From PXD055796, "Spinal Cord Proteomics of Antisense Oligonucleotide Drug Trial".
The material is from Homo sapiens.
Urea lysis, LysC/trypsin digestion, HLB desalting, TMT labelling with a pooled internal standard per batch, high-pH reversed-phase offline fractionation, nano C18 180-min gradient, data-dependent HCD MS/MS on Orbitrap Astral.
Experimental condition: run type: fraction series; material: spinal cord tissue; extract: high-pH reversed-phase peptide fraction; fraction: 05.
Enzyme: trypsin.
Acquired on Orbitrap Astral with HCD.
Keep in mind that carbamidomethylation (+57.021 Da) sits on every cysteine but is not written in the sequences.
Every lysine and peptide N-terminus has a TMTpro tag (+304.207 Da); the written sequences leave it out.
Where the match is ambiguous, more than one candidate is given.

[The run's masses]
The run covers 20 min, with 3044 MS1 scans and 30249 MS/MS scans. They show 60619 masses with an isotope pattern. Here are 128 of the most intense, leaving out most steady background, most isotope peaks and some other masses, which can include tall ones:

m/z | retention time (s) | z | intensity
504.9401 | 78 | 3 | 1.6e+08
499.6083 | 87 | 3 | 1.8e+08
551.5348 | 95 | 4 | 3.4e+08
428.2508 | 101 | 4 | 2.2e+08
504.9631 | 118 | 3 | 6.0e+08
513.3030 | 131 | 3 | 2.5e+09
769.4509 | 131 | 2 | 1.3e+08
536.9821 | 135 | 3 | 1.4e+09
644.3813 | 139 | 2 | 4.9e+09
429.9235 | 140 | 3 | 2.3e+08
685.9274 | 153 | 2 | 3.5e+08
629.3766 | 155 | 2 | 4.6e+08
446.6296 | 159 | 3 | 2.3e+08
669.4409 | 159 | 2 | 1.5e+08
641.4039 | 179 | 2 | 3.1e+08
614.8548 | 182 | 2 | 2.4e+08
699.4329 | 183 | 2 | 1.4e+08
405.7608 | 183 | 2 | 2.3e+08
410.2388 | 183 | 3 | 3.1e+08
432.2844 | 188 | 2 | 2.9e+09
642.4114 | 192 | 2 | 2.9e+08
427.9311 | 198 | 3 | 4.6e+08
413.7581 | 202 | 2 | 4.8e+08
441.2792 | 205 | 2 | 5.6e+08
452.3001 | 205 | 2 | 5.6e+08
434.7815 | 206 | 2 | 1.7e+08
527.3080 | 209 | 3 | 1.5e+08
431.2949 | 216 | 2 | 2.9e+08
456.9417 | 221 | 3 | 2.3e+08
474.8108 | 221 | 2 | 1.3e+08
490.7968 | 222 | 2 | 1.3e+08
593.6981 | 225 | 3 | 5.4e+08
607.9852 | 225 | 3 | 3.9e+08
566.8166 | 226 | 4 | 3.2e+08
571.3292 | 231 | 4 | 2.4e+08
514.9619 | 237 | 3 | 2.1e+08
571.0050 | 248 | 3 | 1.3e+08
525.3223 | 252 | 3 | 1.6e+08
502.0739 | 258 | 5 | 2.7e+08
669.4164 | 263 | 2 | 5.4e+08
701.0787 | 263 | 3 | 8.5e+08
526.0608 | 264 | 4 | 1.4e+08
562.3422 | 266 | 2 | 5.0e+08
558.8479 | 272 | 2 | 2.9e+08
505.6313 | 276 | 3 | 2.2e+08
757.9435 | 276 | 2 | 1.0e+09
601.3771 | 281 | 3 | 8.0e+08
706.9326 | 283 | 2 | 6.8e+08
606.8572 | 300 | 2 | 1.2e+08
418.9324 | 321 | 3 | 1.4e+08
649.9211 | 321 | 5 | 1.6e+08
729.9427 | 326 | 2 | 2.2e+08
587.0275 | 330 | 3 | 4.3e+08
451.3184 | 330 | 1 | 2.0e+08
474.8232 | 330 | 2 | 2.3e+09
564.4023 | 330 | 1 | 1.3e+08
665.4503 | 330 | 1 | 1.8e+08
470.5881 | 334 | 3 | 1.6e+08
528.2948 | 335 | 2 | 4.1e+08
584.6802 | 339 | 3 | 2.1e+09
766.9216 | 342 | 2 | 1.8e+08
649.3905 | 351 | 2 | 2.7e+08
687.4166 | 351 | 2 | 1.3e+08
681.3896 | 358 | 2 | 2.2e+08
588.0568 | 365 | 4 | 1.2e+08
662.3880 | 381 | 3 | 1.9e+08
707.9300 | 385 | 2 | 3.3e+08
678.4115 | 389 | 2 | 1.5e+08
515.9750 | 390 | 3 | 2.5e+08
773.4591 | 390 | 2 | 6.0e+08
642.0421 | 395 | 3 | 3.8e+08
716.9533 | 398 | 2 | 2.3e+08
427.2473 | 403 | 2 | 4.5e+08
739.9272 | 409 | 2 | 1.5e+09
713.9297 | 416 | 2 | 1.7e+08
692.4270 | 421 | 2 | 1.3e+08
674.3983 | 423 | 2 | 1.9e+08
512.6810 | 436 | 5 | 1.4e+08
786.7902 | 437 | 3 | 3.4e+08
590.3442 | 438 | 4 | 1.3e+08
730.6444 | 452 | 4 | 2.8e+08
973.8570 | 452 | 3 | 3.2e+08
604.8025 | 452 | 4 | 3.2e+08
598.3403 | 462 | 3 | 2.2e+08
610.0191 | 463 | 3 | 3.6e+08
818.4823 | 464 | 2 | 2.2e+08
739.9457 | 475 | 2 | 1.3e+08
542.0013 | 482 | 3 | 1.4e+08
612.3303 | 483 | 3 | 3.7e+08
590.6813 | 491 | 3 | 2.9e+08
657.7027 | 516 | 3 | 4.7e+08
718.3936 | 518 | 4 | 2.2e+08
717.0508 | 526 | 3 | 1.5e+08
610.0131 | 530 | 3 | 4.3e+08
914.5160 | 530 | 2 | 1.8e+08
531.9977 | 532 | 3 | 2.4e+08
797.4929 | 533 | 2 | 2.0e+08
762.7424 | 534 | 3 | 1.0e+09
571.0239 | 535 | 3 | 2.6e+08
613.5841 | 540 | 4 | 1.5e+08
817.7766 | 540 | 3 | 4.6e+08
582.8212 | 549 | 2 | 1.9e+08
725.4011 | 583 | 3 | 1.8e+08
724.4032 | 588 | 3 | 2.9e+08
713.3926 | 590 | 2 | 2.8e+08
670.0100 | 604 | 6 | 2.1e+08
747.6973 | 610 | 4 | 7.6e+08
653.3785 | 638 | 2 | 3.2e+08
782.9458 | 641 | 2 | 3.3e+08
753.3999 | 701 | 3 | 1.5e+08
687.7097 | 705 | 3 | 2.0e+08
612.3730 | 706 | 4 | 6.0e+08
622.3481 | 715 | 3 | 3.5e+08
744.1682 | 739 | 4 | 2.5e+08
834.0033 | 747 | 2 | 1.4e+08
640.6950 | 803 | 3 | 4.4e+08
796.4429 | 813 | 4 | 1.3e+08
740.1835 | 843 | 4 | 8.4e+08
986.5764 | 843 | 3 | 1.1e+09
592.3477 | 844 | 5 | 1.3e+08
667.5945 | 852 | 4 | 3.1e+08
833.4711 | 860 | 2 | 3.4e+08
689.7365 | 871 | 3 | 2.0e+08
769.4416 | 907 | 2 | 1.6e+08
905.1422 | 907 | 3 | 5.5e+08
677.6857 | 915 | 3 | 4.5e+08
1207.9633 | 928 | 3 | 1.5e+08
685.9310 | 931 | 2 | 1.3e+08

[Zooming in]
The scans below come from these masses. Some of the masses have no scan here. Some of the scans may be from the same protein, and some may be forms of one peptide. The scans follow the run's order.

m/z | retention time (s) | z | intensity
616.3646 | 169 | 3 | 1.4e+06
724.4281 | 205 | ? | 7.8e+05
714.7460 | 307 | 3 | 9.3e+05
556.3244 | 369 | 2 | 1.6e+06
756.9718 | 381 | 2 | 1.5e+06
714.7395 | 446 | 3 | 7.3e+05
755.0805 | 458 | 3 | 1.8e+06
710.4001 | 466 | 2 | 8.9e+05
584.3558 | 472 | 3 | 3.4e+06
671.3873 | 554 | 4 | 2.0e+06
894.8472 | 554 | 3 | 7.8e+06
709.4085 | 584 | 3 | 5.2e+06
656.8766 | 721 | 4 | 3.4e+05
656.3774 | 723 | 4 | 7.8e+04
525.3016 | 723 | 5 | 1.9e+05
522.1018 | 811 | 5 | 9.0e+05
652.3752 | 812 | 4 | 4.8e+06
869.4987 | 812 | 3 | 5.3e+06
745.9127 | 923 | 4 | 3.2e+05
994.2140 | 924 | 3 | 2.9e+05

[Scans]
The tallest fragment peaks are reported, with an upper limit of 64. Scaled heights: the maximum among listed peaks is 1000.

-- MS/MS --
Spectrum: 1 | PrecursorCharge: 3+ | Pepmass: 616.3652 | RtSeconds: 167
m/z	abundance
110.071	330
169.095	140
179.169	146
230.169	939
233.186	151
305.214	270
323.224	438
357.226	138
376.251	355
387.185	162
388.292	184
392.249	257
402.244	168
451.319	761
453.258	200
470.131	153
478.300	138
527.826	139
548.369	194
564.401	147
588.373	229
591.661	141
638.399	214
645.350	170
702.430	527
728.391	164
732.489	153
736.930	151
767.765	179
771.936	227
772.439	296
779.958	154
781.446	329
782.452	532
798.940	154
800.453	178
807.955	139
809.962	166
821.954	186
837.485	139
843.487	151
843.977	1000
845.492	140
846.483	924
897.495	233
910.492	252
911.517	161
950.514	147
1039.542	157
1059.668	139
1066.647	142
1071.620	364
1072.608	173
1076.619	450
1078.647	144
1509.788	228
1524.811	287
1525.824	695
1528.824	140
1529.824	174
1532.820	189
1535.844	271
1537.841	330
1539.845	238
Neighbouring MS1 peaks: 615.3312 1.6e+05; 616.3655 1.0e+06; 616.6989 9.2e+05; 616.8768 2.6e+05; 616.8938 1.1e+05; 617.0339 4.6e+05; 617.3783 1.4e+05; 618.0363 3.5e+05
Best match: AKEEGSWK [90%]
Source protein: Sodium/potassium-transporting ATPase subunit beta-1 (ATP1B1, P05026)
Peaks accounted for: 305.214 whole tag, 376.251 b1, 451.319 y1, 781.446 y4, 910.492 y5, 1039.542 y6, 1066.647 b4

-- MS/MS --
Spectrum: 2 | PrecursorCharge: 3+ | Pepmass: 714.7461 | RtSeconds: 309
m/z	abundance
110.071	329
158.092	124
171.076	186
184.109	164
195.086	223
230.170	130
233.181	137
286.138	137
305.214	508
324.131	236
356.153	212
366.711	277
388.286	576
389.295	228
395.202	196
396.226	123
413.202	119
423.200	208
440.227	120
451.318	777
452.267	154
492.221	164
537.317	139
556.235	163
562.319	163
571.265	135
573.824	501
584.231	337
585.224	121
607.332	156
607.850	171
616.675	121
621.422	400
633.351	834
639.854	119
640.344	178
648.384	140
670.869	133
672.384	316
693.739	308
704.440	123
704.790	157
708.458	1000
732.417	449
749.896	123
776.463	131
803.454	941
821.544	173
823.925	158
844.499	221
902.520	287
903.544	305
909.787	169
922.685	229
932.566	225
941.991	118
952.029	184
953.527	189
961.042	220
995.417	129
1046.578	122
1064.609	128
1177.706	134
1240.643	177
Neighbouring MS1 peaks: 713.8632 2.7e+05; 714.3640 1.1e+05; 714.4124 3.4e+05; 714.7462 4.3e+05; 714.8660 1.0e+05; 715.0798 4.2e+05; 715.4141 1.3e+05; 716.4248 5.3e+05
Best match: AEGAVAVSGM(+15.99)QLSGLK [90%]
Source protein: Periaxin (PRX, Q9BXM0)
Peaks accounted for: 305.214 whole tag, 451.318 y1, 562.319 b3, 621.422 y3, 633.351 b4, 708.458 y4, 732.417 b5, 803.454 b6, 821.544 y5, 902.520 b7, 932.566 y6-NH3, 1046.578 b9

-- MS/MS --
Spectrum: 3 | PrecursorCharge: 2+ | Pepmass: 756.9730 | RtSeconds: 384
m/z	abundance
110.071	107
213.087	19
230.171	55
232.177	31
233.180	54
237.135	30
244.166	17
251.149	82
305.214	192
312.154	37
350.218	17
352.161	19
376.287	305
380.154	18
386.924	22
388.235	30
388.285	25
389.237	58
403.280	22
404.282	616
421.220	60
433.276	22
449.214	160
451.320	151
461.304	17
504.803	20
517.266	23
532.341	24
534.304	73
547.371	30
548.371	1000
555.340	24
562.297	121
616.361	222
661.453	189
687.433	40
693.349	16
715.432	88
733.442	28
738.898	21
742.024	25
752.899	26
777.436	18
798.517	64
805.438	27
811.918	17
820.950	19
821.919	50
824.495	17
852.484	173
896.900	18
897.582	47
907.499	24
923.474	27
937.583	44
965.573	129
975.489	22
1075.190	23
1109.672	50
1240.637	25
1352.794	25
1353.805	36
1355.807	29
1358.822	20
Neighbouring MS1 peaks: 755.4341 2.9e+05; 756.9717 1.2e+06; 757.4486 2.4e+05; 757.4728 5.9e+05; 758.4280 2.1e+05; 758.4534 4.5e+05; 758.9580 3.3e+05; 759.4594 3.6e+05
Best match: VPDVHLPK [99%]
Source protein: Periaxin (PRX, Q9BXM0)
Peaks accounted for: 110.071 immonium H, 213.087 internal PD, 237.135 internal VH, 251.149 internal HL, 305.214 whole tag, 312.154 internal PDV, 350.218 internal VHL, 352.161 internal DVH, 376.287 a1, 404.282 b1, 449.214 internal PDVH, 451.320 y1, 548.371 y2, 555.340 y7++, 562.297 internal PDVHL, 616.361 b3, 661.453 y3, 687.433 a4, 715.432 b4, 798.517 y4, 824.495 a5, 852.484 b5, 897.582 y5, 937.583 a6, 965.573 b6, 1109.672 y7

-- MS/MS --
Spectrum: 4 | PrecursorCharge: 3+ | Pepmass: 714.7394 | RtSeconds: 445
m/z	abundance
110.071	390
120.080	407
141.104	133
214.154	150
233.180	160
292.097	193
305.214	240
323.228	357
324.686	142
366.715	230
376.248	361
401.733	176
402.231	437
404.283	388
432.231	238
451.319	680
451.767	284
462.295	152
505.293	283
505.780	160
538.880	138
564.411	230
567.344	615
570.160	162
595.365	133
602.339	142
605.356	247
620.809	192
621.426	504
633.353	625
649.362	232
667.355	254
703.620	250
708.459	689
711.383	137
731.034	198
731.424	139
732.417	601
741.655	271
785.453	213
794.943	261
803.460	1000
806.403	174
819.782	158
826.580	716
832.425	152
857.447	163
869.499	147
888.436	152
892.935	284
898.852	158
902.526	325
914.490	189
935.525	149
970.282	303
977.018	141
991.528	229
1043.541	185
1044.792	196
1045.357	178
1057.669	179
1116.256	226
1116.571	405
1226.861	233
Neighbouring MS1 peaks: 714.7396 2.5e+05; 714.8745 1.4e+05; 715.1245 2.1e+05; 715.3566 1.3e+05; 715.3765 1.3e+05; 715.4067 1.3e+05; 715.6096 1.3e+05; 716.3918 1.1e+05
The same precursor as scan 2, but 2 min later. The peaks in common include scan 2's b4, b5, b6, b7, y1, y3 and y4.
Best match: AEGAVAVSGM(+15.99)QLSGLK [99%]
Source protein: Periaxin (PRX, Q9BXM0)
Peaks accounted for: 292.097 internal SGM(+15.99), 305.214 whole tag, 376.248 b1, 451.319 y1, 505.293 b2, 564.411 y2, 605.356 a4, 621.426 y3, 633.353 b4, 708.459 y4, 732.417 b5, 785.453 b6-H2O, 803.460 b6, 902.526 b7

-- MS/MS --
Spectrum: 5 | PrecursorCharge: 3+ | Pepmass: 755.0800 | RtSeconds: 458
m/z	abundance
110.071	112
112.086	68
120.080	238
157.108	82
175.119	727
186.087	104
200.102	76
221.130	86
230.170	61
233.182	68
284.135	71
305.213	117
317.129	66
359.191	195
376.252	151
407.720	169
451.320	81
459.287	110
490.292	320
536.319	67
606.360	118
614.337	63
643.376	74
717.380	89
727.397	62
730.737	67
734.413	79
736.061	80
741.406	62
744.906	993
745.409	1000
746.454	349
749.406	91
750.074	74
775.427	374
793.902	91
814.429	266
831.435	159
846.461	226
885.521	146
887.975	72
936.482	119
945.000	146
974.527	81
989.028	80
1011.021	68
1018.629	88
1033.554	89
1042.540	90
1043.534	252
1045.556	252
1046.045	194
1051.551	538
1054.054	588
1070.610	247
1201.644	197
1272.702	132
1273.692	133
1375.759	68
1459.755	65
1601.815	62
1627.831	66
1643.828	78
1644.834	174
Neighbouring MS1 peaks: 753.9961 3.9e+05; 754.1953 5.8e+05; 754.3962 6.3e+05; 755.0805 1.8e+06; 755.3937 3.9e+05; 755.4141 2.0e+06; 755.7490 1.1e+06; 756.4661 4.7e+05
Best match: ANIGDAQAMGQRPITFLR [99%]
Source protein: Alanine aminotransferase 1 (GPT, P24298)
Peaks accounted for: 112.086 immonium R-NH3, 120.080 immonium F, 157.108 y1-H2O, 175.119 y1, 186.087 internal GQ, 200.102 internal AQ, 305.213 whole tag, 317.129 internal MGQ, 376.252 b1, 490.292 b2, 536.319 y4, 643.376 b4-NH3, 744.906 y13++, 745.409 y13++ isotope, 746.454 y6, 749.406 parent-NH3+++, 775.427 b5, 793.902 y14-NH3++, 846.461 b6, 885.521 y7-NH3, 974.527 b7, 1045.556 b8, 1070.610 y9-NH3, 1201.644 y10-NH3, 1643.828 y15-NH3

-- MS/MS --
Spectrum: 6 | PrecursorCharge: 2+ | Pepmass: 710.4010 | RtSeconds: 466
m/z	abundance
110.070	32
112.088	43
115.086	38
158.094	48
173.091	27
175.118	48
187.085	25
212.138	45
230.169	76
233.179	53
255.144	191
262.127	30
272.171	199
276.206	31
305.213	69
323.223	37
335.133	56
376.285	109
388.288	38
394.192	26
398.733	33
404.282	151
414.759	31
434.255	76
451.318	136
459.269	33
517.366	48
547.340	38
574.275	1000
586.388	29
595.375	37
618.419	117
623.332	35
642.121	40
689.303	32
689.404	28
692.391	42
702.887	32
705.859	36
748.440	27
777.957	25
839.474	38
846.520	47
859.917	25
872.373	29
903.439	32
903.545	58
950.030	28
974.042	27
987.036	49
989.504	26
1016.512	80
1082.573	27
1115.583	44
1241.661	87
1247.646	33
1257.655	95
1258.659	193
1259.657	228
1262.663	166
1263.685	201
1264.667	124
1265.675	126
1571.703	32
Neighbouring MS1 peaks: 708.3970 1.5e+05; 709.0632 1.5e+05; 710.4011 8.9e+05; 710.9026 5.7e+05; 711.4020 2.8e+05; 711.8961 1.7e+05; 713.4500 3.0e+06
Best match: VLTLDGMNPR [99%]
Source protein: Alanine aminotransferase 1 (GPT, P24298)
Peaks accounted for: 112.088 immonium R-NH3, 158.094 y1-NH3, 175.118 y1, 255.144 y2-NH3, 272.171 y2, 305.213 whole tag, 376.285 a1, 404.282 b1, 517.366 b2, 574.275 y5, 618.419 b3, 689.303 y6, 846.520 b5, 903.439 y8, 903.545 b6, 1016.512 y9

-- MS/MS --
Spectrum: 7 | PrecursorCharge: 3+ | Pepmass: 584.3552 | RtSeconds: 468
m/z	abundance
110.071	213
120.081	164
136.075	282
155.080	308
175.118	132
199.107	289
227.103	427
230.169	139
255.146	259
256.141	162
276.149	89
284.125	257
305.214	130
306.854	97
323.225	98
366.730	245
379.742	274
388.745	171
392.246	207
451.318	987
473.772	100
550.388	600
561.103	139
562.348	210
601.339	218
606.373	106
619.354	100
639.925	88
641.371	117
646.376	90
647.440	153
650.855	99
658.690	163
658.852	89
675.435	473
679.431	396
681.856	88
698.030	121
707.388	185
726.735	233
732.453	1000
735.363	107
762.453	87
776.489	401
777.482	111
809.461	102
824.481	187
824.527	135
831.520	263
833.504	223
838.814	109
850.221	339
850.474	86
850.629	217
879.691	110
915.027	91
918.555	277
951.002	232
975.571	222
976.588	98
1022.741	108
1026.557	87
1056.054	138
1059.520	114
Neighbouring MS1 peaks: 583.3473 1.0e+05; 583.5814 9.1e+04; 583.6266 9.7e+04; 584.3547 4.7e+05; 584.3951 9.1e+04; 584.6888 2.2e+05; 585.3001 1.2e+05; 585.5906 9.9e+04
Best match: SLGIGVSGPEVK [99%]
Source protein: Periaxin (PRX, Q9BXM0)
Peaks accounted for: 155.080 internal GP, 199.107 internal PE-CO, 227.103 internal PE, 284.125 internal GPE, 305.214 whole tag, 379.742 y4-H2O++, 388.745 y4++, 392.246 b1, 451.318 y1, 550.388 y2, 562.348 b3, 647.440 a4, 675.435 b4, 679.431 y3, 732.453 b5, 776.489 y4, 831.520 b6, 833.504 y5, 918.555 b7, 975.571 b8

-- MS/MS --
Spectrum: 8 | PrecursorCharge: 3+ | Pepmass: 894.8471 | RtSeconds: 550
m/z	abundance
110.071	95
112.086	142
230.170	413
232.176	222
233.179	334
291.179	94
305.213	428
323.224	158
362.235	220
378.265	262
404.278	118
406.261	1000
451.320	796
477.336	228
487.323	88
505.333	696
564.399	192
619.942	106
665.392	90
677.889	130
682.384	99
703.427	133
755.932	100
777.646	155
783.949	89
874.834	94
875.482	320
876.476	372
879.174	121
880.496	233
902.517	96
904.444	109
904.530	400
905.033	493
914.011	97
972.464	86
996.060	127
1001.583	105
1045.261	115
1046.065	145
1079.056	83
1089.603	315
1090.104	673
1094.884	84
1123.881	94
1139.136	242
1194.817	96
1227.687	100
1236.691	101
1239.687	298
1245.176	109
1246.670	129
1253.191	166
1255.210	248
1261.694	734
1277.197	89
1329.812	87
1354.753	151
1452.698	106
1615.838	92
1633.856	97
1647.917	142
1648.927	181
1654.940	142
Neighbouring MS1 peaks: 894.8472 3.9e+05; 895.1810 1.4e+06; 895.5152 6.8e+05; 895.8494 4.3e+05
Best match: TVPTGDLALRPGTVSGYEIK [90%]
Source protein: Periaxin (PRX, Q9BXM0)
Peaks accounted for: 112.086 immonium R-NH3, 305.213 whole tag, 378.265 a1, 406.261 b1, 451.320 y1, 477.336 a2, 487.323 b2-H2O, 505.333 b2, 564.399 y2, 677.889 y10++, 703.427 b4, 755.932 y11++, 783.949 b13-NH3++, 875.482 b6, 904.530 y14++, 905.033 y14++ isotope, 914.011 b16++, 1089.603 y18++, 1090.104 y18++ isotope, 1139.136 y19++, 1239.687 y9-H2O, 1354.753 y10

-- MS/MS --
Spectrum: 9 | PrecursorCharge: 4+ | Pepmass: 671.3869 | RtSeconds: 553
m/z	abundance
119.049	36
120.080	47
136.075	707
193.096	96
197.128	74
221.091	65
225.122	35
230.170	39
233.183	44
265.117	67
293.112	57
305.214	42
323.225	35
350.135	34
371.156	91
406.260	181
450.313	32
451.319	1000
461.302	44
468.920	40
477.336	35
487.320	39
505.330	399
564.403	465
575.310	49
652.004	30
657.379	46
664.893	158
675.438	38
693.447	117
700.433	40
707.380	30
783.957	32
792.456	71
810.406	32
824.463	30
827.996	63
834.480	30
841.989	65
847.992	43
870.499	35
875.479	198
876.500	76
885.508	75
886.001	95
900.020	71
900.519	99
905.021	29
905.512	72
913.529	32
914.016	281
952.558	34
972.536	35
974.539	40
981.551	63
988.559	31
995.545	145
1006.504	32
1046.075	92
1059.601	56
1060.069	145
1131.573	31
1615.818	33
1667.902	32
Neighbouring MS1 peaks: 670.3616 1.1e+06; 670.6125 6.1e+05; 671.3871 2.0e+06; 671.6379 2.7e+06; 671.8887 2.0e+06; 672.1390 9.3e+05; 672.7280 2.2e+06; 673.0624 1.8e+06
The same neutral mass as scan 8, at another charge and at about the same time. Shared peaks include scan 8's b1, b2, b6, b16++, y1 and y2.
Best match: TVPTGDLALRPGTVSGYEIK [99%]
Source protein: Periaxin (PRX, Q9BXM0)
Peaks accounted for: 136.075 immonium Y, 193.096 internal GY-CO, 197.128 internal VP, 221.091 internal GY, 265.117 internal YE-CO, 293.112 internal YE, 305.214 whole tag, 350.135 internal GYE, 371.156 internal PTGD, 406.260 b1, 451.319 y1, 477.336 a2, 487.320 b2-H2O, 505.330 b2, 564.403 y2, 664.893 b10++, 675.438 y3-H2O, 693.447 y3, 792.456 b13++, 841.989 b14++, 847.992 y13++, 875.479 b6, 876.500 b15-H2O++, 885.508 b15++, 905.021 b16-H2O++, 905.512 b16-NH3++, 913.529 y5, 914.016 b16++, 981.551 y16-H2O++, 988.559 b7, 995.545 b17++, 1059.601 b8, 1060.069 b18++

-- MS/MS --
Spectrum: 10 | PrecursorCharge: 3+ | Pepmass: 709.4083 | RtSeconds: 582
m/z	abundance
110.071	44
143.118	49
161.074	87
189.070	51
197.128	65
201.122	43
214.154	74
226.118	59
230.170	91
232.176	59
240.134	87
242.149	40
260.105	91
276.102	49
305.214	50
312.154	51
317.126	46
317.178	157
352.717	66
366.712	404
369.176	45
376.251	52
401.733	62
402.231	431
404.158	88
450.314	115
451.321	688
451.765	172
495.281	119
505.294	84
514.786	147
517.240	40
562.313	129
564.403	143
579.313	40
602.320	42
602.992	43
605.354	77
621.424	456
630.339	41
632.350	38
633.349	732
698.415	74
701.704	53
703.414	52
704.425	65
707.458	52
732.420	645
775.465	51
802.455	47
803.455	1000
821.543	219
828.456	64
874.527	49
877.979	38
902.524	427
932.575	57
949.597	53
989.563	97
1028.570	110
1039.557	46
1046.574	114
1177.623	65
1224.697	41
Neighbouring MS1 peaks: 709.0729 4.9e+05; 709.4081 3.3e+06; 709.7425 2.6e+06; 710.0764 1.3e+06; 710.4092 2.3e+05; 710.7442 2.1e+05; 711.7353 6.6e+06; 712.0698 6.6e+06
Relative to scan 4, the neutral mass is about 15.99 Da lighter. Recurring here: that scan's b2, b4, b5, b6, b7, y1, y2 and y3.
Best match: AEGAVAVSGMQLSGLK [99%]
Source protein: Periaxin (PRX, Q9BXM0)
Peaks accounted for: 161.074 internal GM-CO, 189.070 internal GM, 201.122 internal LS, 214.154 internal QL-CO, 242.149 internal QL, 260.105 internal MQ, 276.102 internal SGM, 305.214 whole tag, 317.126 internal GMQ, 376.251 b1, 404.158 internal SGMQ, 451.321 y1, 505.294 b2, 562.313 b3, 564.403 y2, 605.354 a4, 621.424 y3, 633.349 b4, 703.414 parent-H2O+++, 704.425 a5, 732.420 b5, 775.465 a6, 802.455 y14-H2O++, 803.455 b6, 821.543 y5, 874.527 a7, 902.524 b7, 932.575 y6-NH3, 949.597 y6, 989.563 b8, 1028.570 b9-H2O, 1046.574 b9, 1177.623 b10, 1224.697 y9

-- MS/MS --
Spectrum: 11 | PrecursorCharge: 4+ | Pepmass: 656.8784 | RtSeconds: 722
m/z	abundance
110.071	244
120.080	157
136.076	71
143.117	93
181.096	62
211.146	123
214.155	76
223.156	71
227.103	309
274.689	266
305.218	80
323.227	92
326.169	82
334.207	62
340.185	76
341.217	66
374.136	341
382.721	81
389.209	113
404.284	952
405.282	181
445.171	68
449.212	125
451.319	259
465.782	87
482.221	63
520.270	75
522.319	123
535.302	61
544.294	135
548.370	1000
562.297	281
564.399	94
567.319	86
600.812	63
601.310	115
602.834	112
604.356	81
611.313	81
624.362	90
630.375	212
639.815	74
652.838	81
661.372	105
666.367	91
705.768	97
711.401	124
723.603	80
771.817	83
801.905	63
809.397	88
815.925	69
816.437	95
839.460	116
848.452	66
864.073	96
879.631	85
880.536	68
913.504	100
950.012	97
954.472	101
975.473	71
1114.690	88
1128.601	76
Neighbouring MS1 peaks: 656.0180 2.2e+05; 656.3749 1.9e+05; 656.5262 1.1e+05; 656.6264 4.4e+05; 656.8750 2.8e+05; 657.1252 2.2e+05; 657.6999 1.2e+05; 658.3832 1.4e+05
Best match: VPEM(+15.99)AVPDVHLPEVQLPK at M+2 [65%]
Source protein: Periaxin (PRX, Q9BXM0), if the peptide is right
Peaks accounted for: 110.071 immonium H, 274.689 y2++, 326.169 internal PEV, 340.185 internal LPE, 341.217 internal VQL, 374.136 internal PEM(+15.99), 404.284 b1, 445.171 internal PEM(+15.99)A, 449.212 internal PDVH, 451.319 y1, 548.370 y2, 562.297 internal PDVHL, 630.375 b3, 848.452 b5

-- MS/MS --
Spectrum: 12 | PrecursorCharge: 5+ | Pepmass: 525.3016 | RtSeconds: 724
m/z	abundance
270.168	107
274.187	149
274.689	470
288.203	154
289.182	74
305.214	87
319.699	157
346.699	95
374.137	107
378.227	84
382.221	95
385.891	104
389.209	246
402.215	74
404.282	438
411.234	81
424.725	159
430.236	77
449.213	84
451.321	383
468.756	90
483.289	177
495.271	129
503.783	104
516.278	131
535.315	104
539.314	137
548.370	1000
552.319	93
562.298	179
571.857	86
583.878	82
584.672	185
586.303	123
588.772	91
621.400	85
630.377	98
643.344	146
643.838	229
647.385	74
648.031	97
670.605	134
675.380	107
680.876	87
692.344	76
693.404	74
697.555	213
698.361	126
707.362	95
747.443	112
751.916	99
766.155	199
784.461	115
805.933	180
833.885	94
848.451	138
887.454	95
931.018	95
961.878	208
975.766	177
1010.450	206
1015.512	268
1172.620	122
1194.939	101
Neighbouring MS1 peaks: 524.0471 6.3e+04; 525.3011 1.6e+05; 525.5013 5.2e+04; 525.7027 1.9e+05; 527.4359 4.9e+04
Best match: VPEM(+15.99)AVPDVHLPEVQLPK [90%]
Source protein: Periaxin (PRX, Q9BXM0)
Peaks accounted for: 274.689 y2++, 305.214 whole tag, 374.137 internal PEM(+15.99), 404.282 b1, 449.213 internal PDVH, 451.321 y1, 548.370 y2, 562.298 internal PDVHL, 630.377 b3, 698.361 b10++, 848.451 b5

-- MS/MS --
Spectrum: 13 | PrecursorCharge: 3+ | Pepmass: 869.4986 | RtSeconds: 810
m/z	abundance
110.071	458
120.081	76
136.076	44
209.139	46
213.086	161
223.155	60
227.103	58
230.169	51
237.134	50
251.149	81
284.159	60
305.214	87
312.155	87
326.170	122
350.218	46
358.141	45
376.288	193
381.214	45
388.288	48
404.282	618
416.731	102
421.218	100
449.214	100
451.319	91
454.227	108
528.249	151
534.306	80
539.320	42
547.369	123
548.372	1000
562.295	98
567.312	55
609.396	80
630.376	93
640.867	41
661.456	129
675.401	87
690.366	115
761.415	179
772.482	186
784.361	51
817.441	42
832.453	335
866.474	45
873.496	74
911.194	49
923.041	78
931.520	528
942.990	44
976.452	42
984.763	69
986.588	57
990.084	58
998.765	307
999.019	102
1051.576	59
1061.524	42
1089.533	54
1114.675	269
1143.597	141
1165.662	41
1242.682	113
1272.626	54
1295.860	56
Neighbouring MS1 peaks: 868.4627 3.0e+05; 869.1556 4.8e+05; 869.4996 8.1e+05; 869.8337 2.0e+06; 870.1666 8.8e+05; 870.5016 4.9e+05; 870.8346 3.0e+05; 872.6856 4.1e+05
Compared with scan 12, the neutral mass is about 16.00 Da lighter. Recurring here: scan 12's b1, b3, y1 and y2. Moved by the same mass, divided by the ion's charge: scan 12's b5 to 832.453, b10++ to 690.366.
Best match: VPEMAVPDVHLPEVQLPK [99%]
Source protein: Periaxin (PRX, Q9BXM0)
Peaks accounted for: 110.071 immonium H, 209.139 internal VH-CO, 213.086 internal PD, 223.155 internal HL-CO, 227.103 internal PE, 237.134 internal VH, 251.149 internal HL, 305.214 whole tag, 312.155 internal VPD, 326.170 internal PEV, 350.218 internal VHL, 358.141 internal PEM, 376.288 a1, 404.282 b1, 449.214 internal PDVH, 451.319 y1, 454.227 internal PEVQ, 528.249 internal PEMAV, 548.372 y2, 562.295 internal PDVHL, 567.312 internal PEVQL, 630.376 b3, 661.456 y3, 690.366 b10++, 761.415 b4, 772.482 y4-NH3, 832.453 b5, 931.520 b6, 1114.675 y7, 1143.597 b8

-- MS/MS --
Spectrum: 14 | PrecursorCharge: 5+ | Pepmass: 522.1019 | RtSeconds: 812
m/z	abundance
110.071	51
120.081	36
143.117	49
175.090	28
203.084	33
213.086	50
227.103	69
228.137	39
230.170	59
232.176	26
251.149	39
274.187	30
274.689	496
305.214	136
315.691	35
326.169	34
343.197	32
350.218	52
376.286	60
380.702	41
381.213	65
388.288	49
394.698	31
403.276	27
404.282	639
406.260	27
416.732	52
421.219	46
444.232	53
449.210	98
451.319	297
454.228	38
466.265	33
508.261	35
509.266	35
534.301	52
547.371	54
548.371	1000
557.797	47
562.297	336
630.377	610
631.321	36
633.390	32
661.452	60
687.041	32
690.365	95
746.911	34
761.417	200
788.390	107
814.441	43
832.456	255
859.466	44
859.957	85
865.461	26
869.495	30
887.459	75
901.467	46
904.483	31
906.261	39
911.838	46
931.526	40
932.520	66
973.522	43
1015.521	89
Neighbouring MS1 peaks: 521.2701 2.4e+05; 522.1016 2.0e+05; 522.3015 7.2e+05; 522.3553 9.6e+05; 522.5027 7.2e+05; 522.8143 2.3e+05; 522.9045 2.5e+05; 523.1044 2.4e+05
Same neutral mass as scan 13, in a different charge state and at about the same time. The peaks in common include that scan's b3, b4, b5, b6, b10++, y1, y2 and y3.
Best match: VPEMAVPDVHLPEVQLPK [99%]
Source protein: Periaxin (PRX, Q9BXM0)
Peaks accounted for: 110.071 immonium H, 175.090 internal MA-CO, 203.084 internal MA, 213.086 internal PD, 227.103 internal PE, 251.149 internal HL, 274.689 y2++, 305.214 whole tag, 326.169 internal PEV, 350.218 internal VHL, 376.286 a1, 404.282 b1, 449.210 internal PDVH, 451.319 y1, 454.228 internal PEVQ, 548.371 y2, 562.297 internal PDVHL, 630.377 b3, 661.452 y3, 690.365 b10++, 746.911 b11++, 761.417 b4, 814.441 b5-H2O, 832.456 b5, 859.957 b13++, 869.495 parent+++, 931.526 b6, 973.522 b15++

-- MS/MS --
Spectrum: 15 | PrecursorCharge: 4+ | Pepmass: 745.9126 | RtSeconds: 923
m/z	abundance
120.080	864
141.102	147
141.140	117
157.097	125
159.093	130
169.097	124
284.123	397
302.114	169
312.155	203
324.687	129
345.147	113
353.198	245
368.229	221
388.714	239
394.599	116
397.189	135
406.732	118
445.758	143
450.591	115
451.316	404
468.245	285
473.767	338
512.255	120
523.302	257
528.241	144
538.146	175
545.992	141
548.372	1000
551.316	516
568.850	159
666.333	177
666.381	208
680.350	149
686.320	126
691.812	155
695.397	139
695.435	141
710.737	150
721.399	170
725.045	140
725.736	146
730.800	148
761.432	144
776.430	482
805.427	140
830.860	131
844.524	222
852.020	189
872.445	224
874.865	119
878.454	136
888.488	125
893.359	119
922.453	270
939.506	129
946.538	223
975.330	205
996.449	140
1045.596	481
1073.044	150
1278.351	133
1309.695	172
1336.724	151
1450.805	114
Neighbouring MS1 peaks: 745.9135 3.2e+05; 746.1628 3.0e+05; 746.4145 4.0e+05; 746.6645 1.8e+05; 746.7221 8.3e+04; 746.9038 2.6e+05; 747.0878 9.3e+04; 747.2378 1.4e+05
Best match: M(+15.99)VPGALGVPADLAPVDVEFSFPK [90%]
Source protein: Periaxin (PRX, Q9BXM0)
Peaks accounted for: 120.080 immonium F, 284.123 internal PAD, 312.155 internal PVD, 451.316 y1, 468.245 internal PADLA, 548.372 y2, 551.316 b2, 695.435 y3, 776.430 b5, 946.538 b7, 1045.596 b8, 1450.805 y10-H2O

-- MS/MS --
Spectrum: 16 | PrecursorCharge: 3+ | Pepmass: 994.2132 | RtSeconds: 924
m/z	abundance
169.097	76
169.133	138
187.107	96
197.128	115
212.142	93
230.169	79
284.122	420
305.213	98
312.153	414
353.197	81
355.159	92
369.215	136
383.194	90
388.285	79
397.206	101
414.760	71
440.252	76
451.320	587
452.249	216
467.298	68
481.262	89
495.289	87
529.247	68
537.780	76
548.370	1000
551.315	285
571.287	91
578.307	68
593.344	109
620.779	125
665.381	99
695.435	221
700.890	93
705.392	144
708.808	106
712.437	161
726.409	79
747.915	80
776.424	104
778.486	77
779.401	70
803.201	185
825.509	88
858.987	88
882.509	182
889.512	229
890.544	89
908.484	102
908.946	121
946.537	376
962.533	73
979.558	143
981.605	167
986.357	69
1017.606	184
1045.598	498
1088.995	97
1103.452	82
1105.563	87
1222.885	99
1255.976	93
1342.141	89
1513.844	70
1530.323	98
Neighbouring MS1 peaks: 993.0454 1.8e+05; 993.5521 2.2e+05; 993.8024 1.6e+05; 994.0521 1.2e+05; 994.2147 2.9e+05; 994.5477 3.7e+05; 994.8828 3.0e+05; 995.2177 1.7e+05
The same neutral mass as scan 15, in a different charge state and at about the same time. The peaks in common include that scan's b2, b5, b7, b8, y1, y2 and y3.
Best match: M(+15.99)VPGALGVPADLAPVDVEFSFPK [90%]
Source protein: Periaxin (PRX, Q9BXM0)
Peaks accounted for: 284.122 internal PAD, 305.213 whole tag, 312.153 internal PVD, 383.194 internal VPAD, 397.206 internal PADL, 451.320 y1, 452.249 b1, 495.289 internal PGALGV, 548.370 y2, 551.315 b2, 695.435 y3, 705.392 b4, 776.424 b5, 825.509 b6-CH4SO, 889.512 b6, 946.537 b7, 981.605 b8-CH4SO, 1017.606 a8, 1045.598 b8

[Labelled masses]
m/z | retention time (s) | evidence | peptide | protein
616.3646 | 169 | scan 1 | AKEEGSWK | ATP1B1
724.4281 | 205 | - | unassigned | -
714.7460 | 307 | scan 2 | AEGAVAVSGM(+15.99)QLSGLK | PRX
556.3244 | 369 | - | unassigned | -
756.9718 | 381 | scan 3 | VPDVHLPK | PRX
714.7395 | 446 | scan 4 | AEGAVAVSGM(+15.99)QLSGLK | PRX
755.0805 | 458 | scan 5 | ANIGDAQAMGQRPITFLR | GPT
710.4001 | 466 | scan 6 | VLTLDGMNPR | GPT
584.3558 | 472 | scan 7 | SLGIGVSGPEVK | PRX
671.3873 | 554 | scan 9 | TVPTGDLALRPGTVSGYEIK | PRX
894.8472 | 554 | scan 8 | TVPTGDLALRPGTVSGYEIK | PRX
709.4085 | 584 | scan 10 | AEGAVAVSGMQLSGLK | PRX
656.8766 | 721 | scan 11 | VPEM(+15.99)AVPDVHLPEVQLPK at M+2 (uncertain) | PRX, if the peptide is right
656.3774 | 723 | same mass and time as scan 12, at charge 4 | VPEM(+15.99)AVPDVHLPEVQLPK | PRX
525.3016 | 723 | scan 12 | VPEM(+15.99)AVPDVHLPEVQLPK | PRX
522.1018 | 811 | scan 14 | VPEMAVPDVHLPEVQLPK | PRX
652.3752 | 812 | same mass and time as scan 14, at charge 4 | VPEMAVPDVHLPEVQLPK | PRX
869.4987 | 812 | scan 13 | VPEMAVPDVHLPEVQLPK | PRX
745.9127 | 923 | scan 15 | M(+15.99)VPGALGVPADLAPVDVEFSFPK | PRX
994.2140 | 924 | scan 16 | M(+15.99)VPGALGVPADLAPVDVEFSFPK | PRX

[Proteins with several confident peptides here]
- Scans 2, 3, 4, 7, 8, 9, 10, 12, 13, 14, 15 and 16: 6 peptides of Periaxin (PRX, Q9BXM0). These scans cover residues 99-118, 140-162, 424-435, 608-625, 763-770 and 1112-1127 of its 1461 residues. Scan 11 may belong here too.
- Scans 5 and 6: 2 peptides of Alanine aminotransferase 1 (GPT, P24298). These scans cover residues 20-29 and 66-83 of its 496 residues.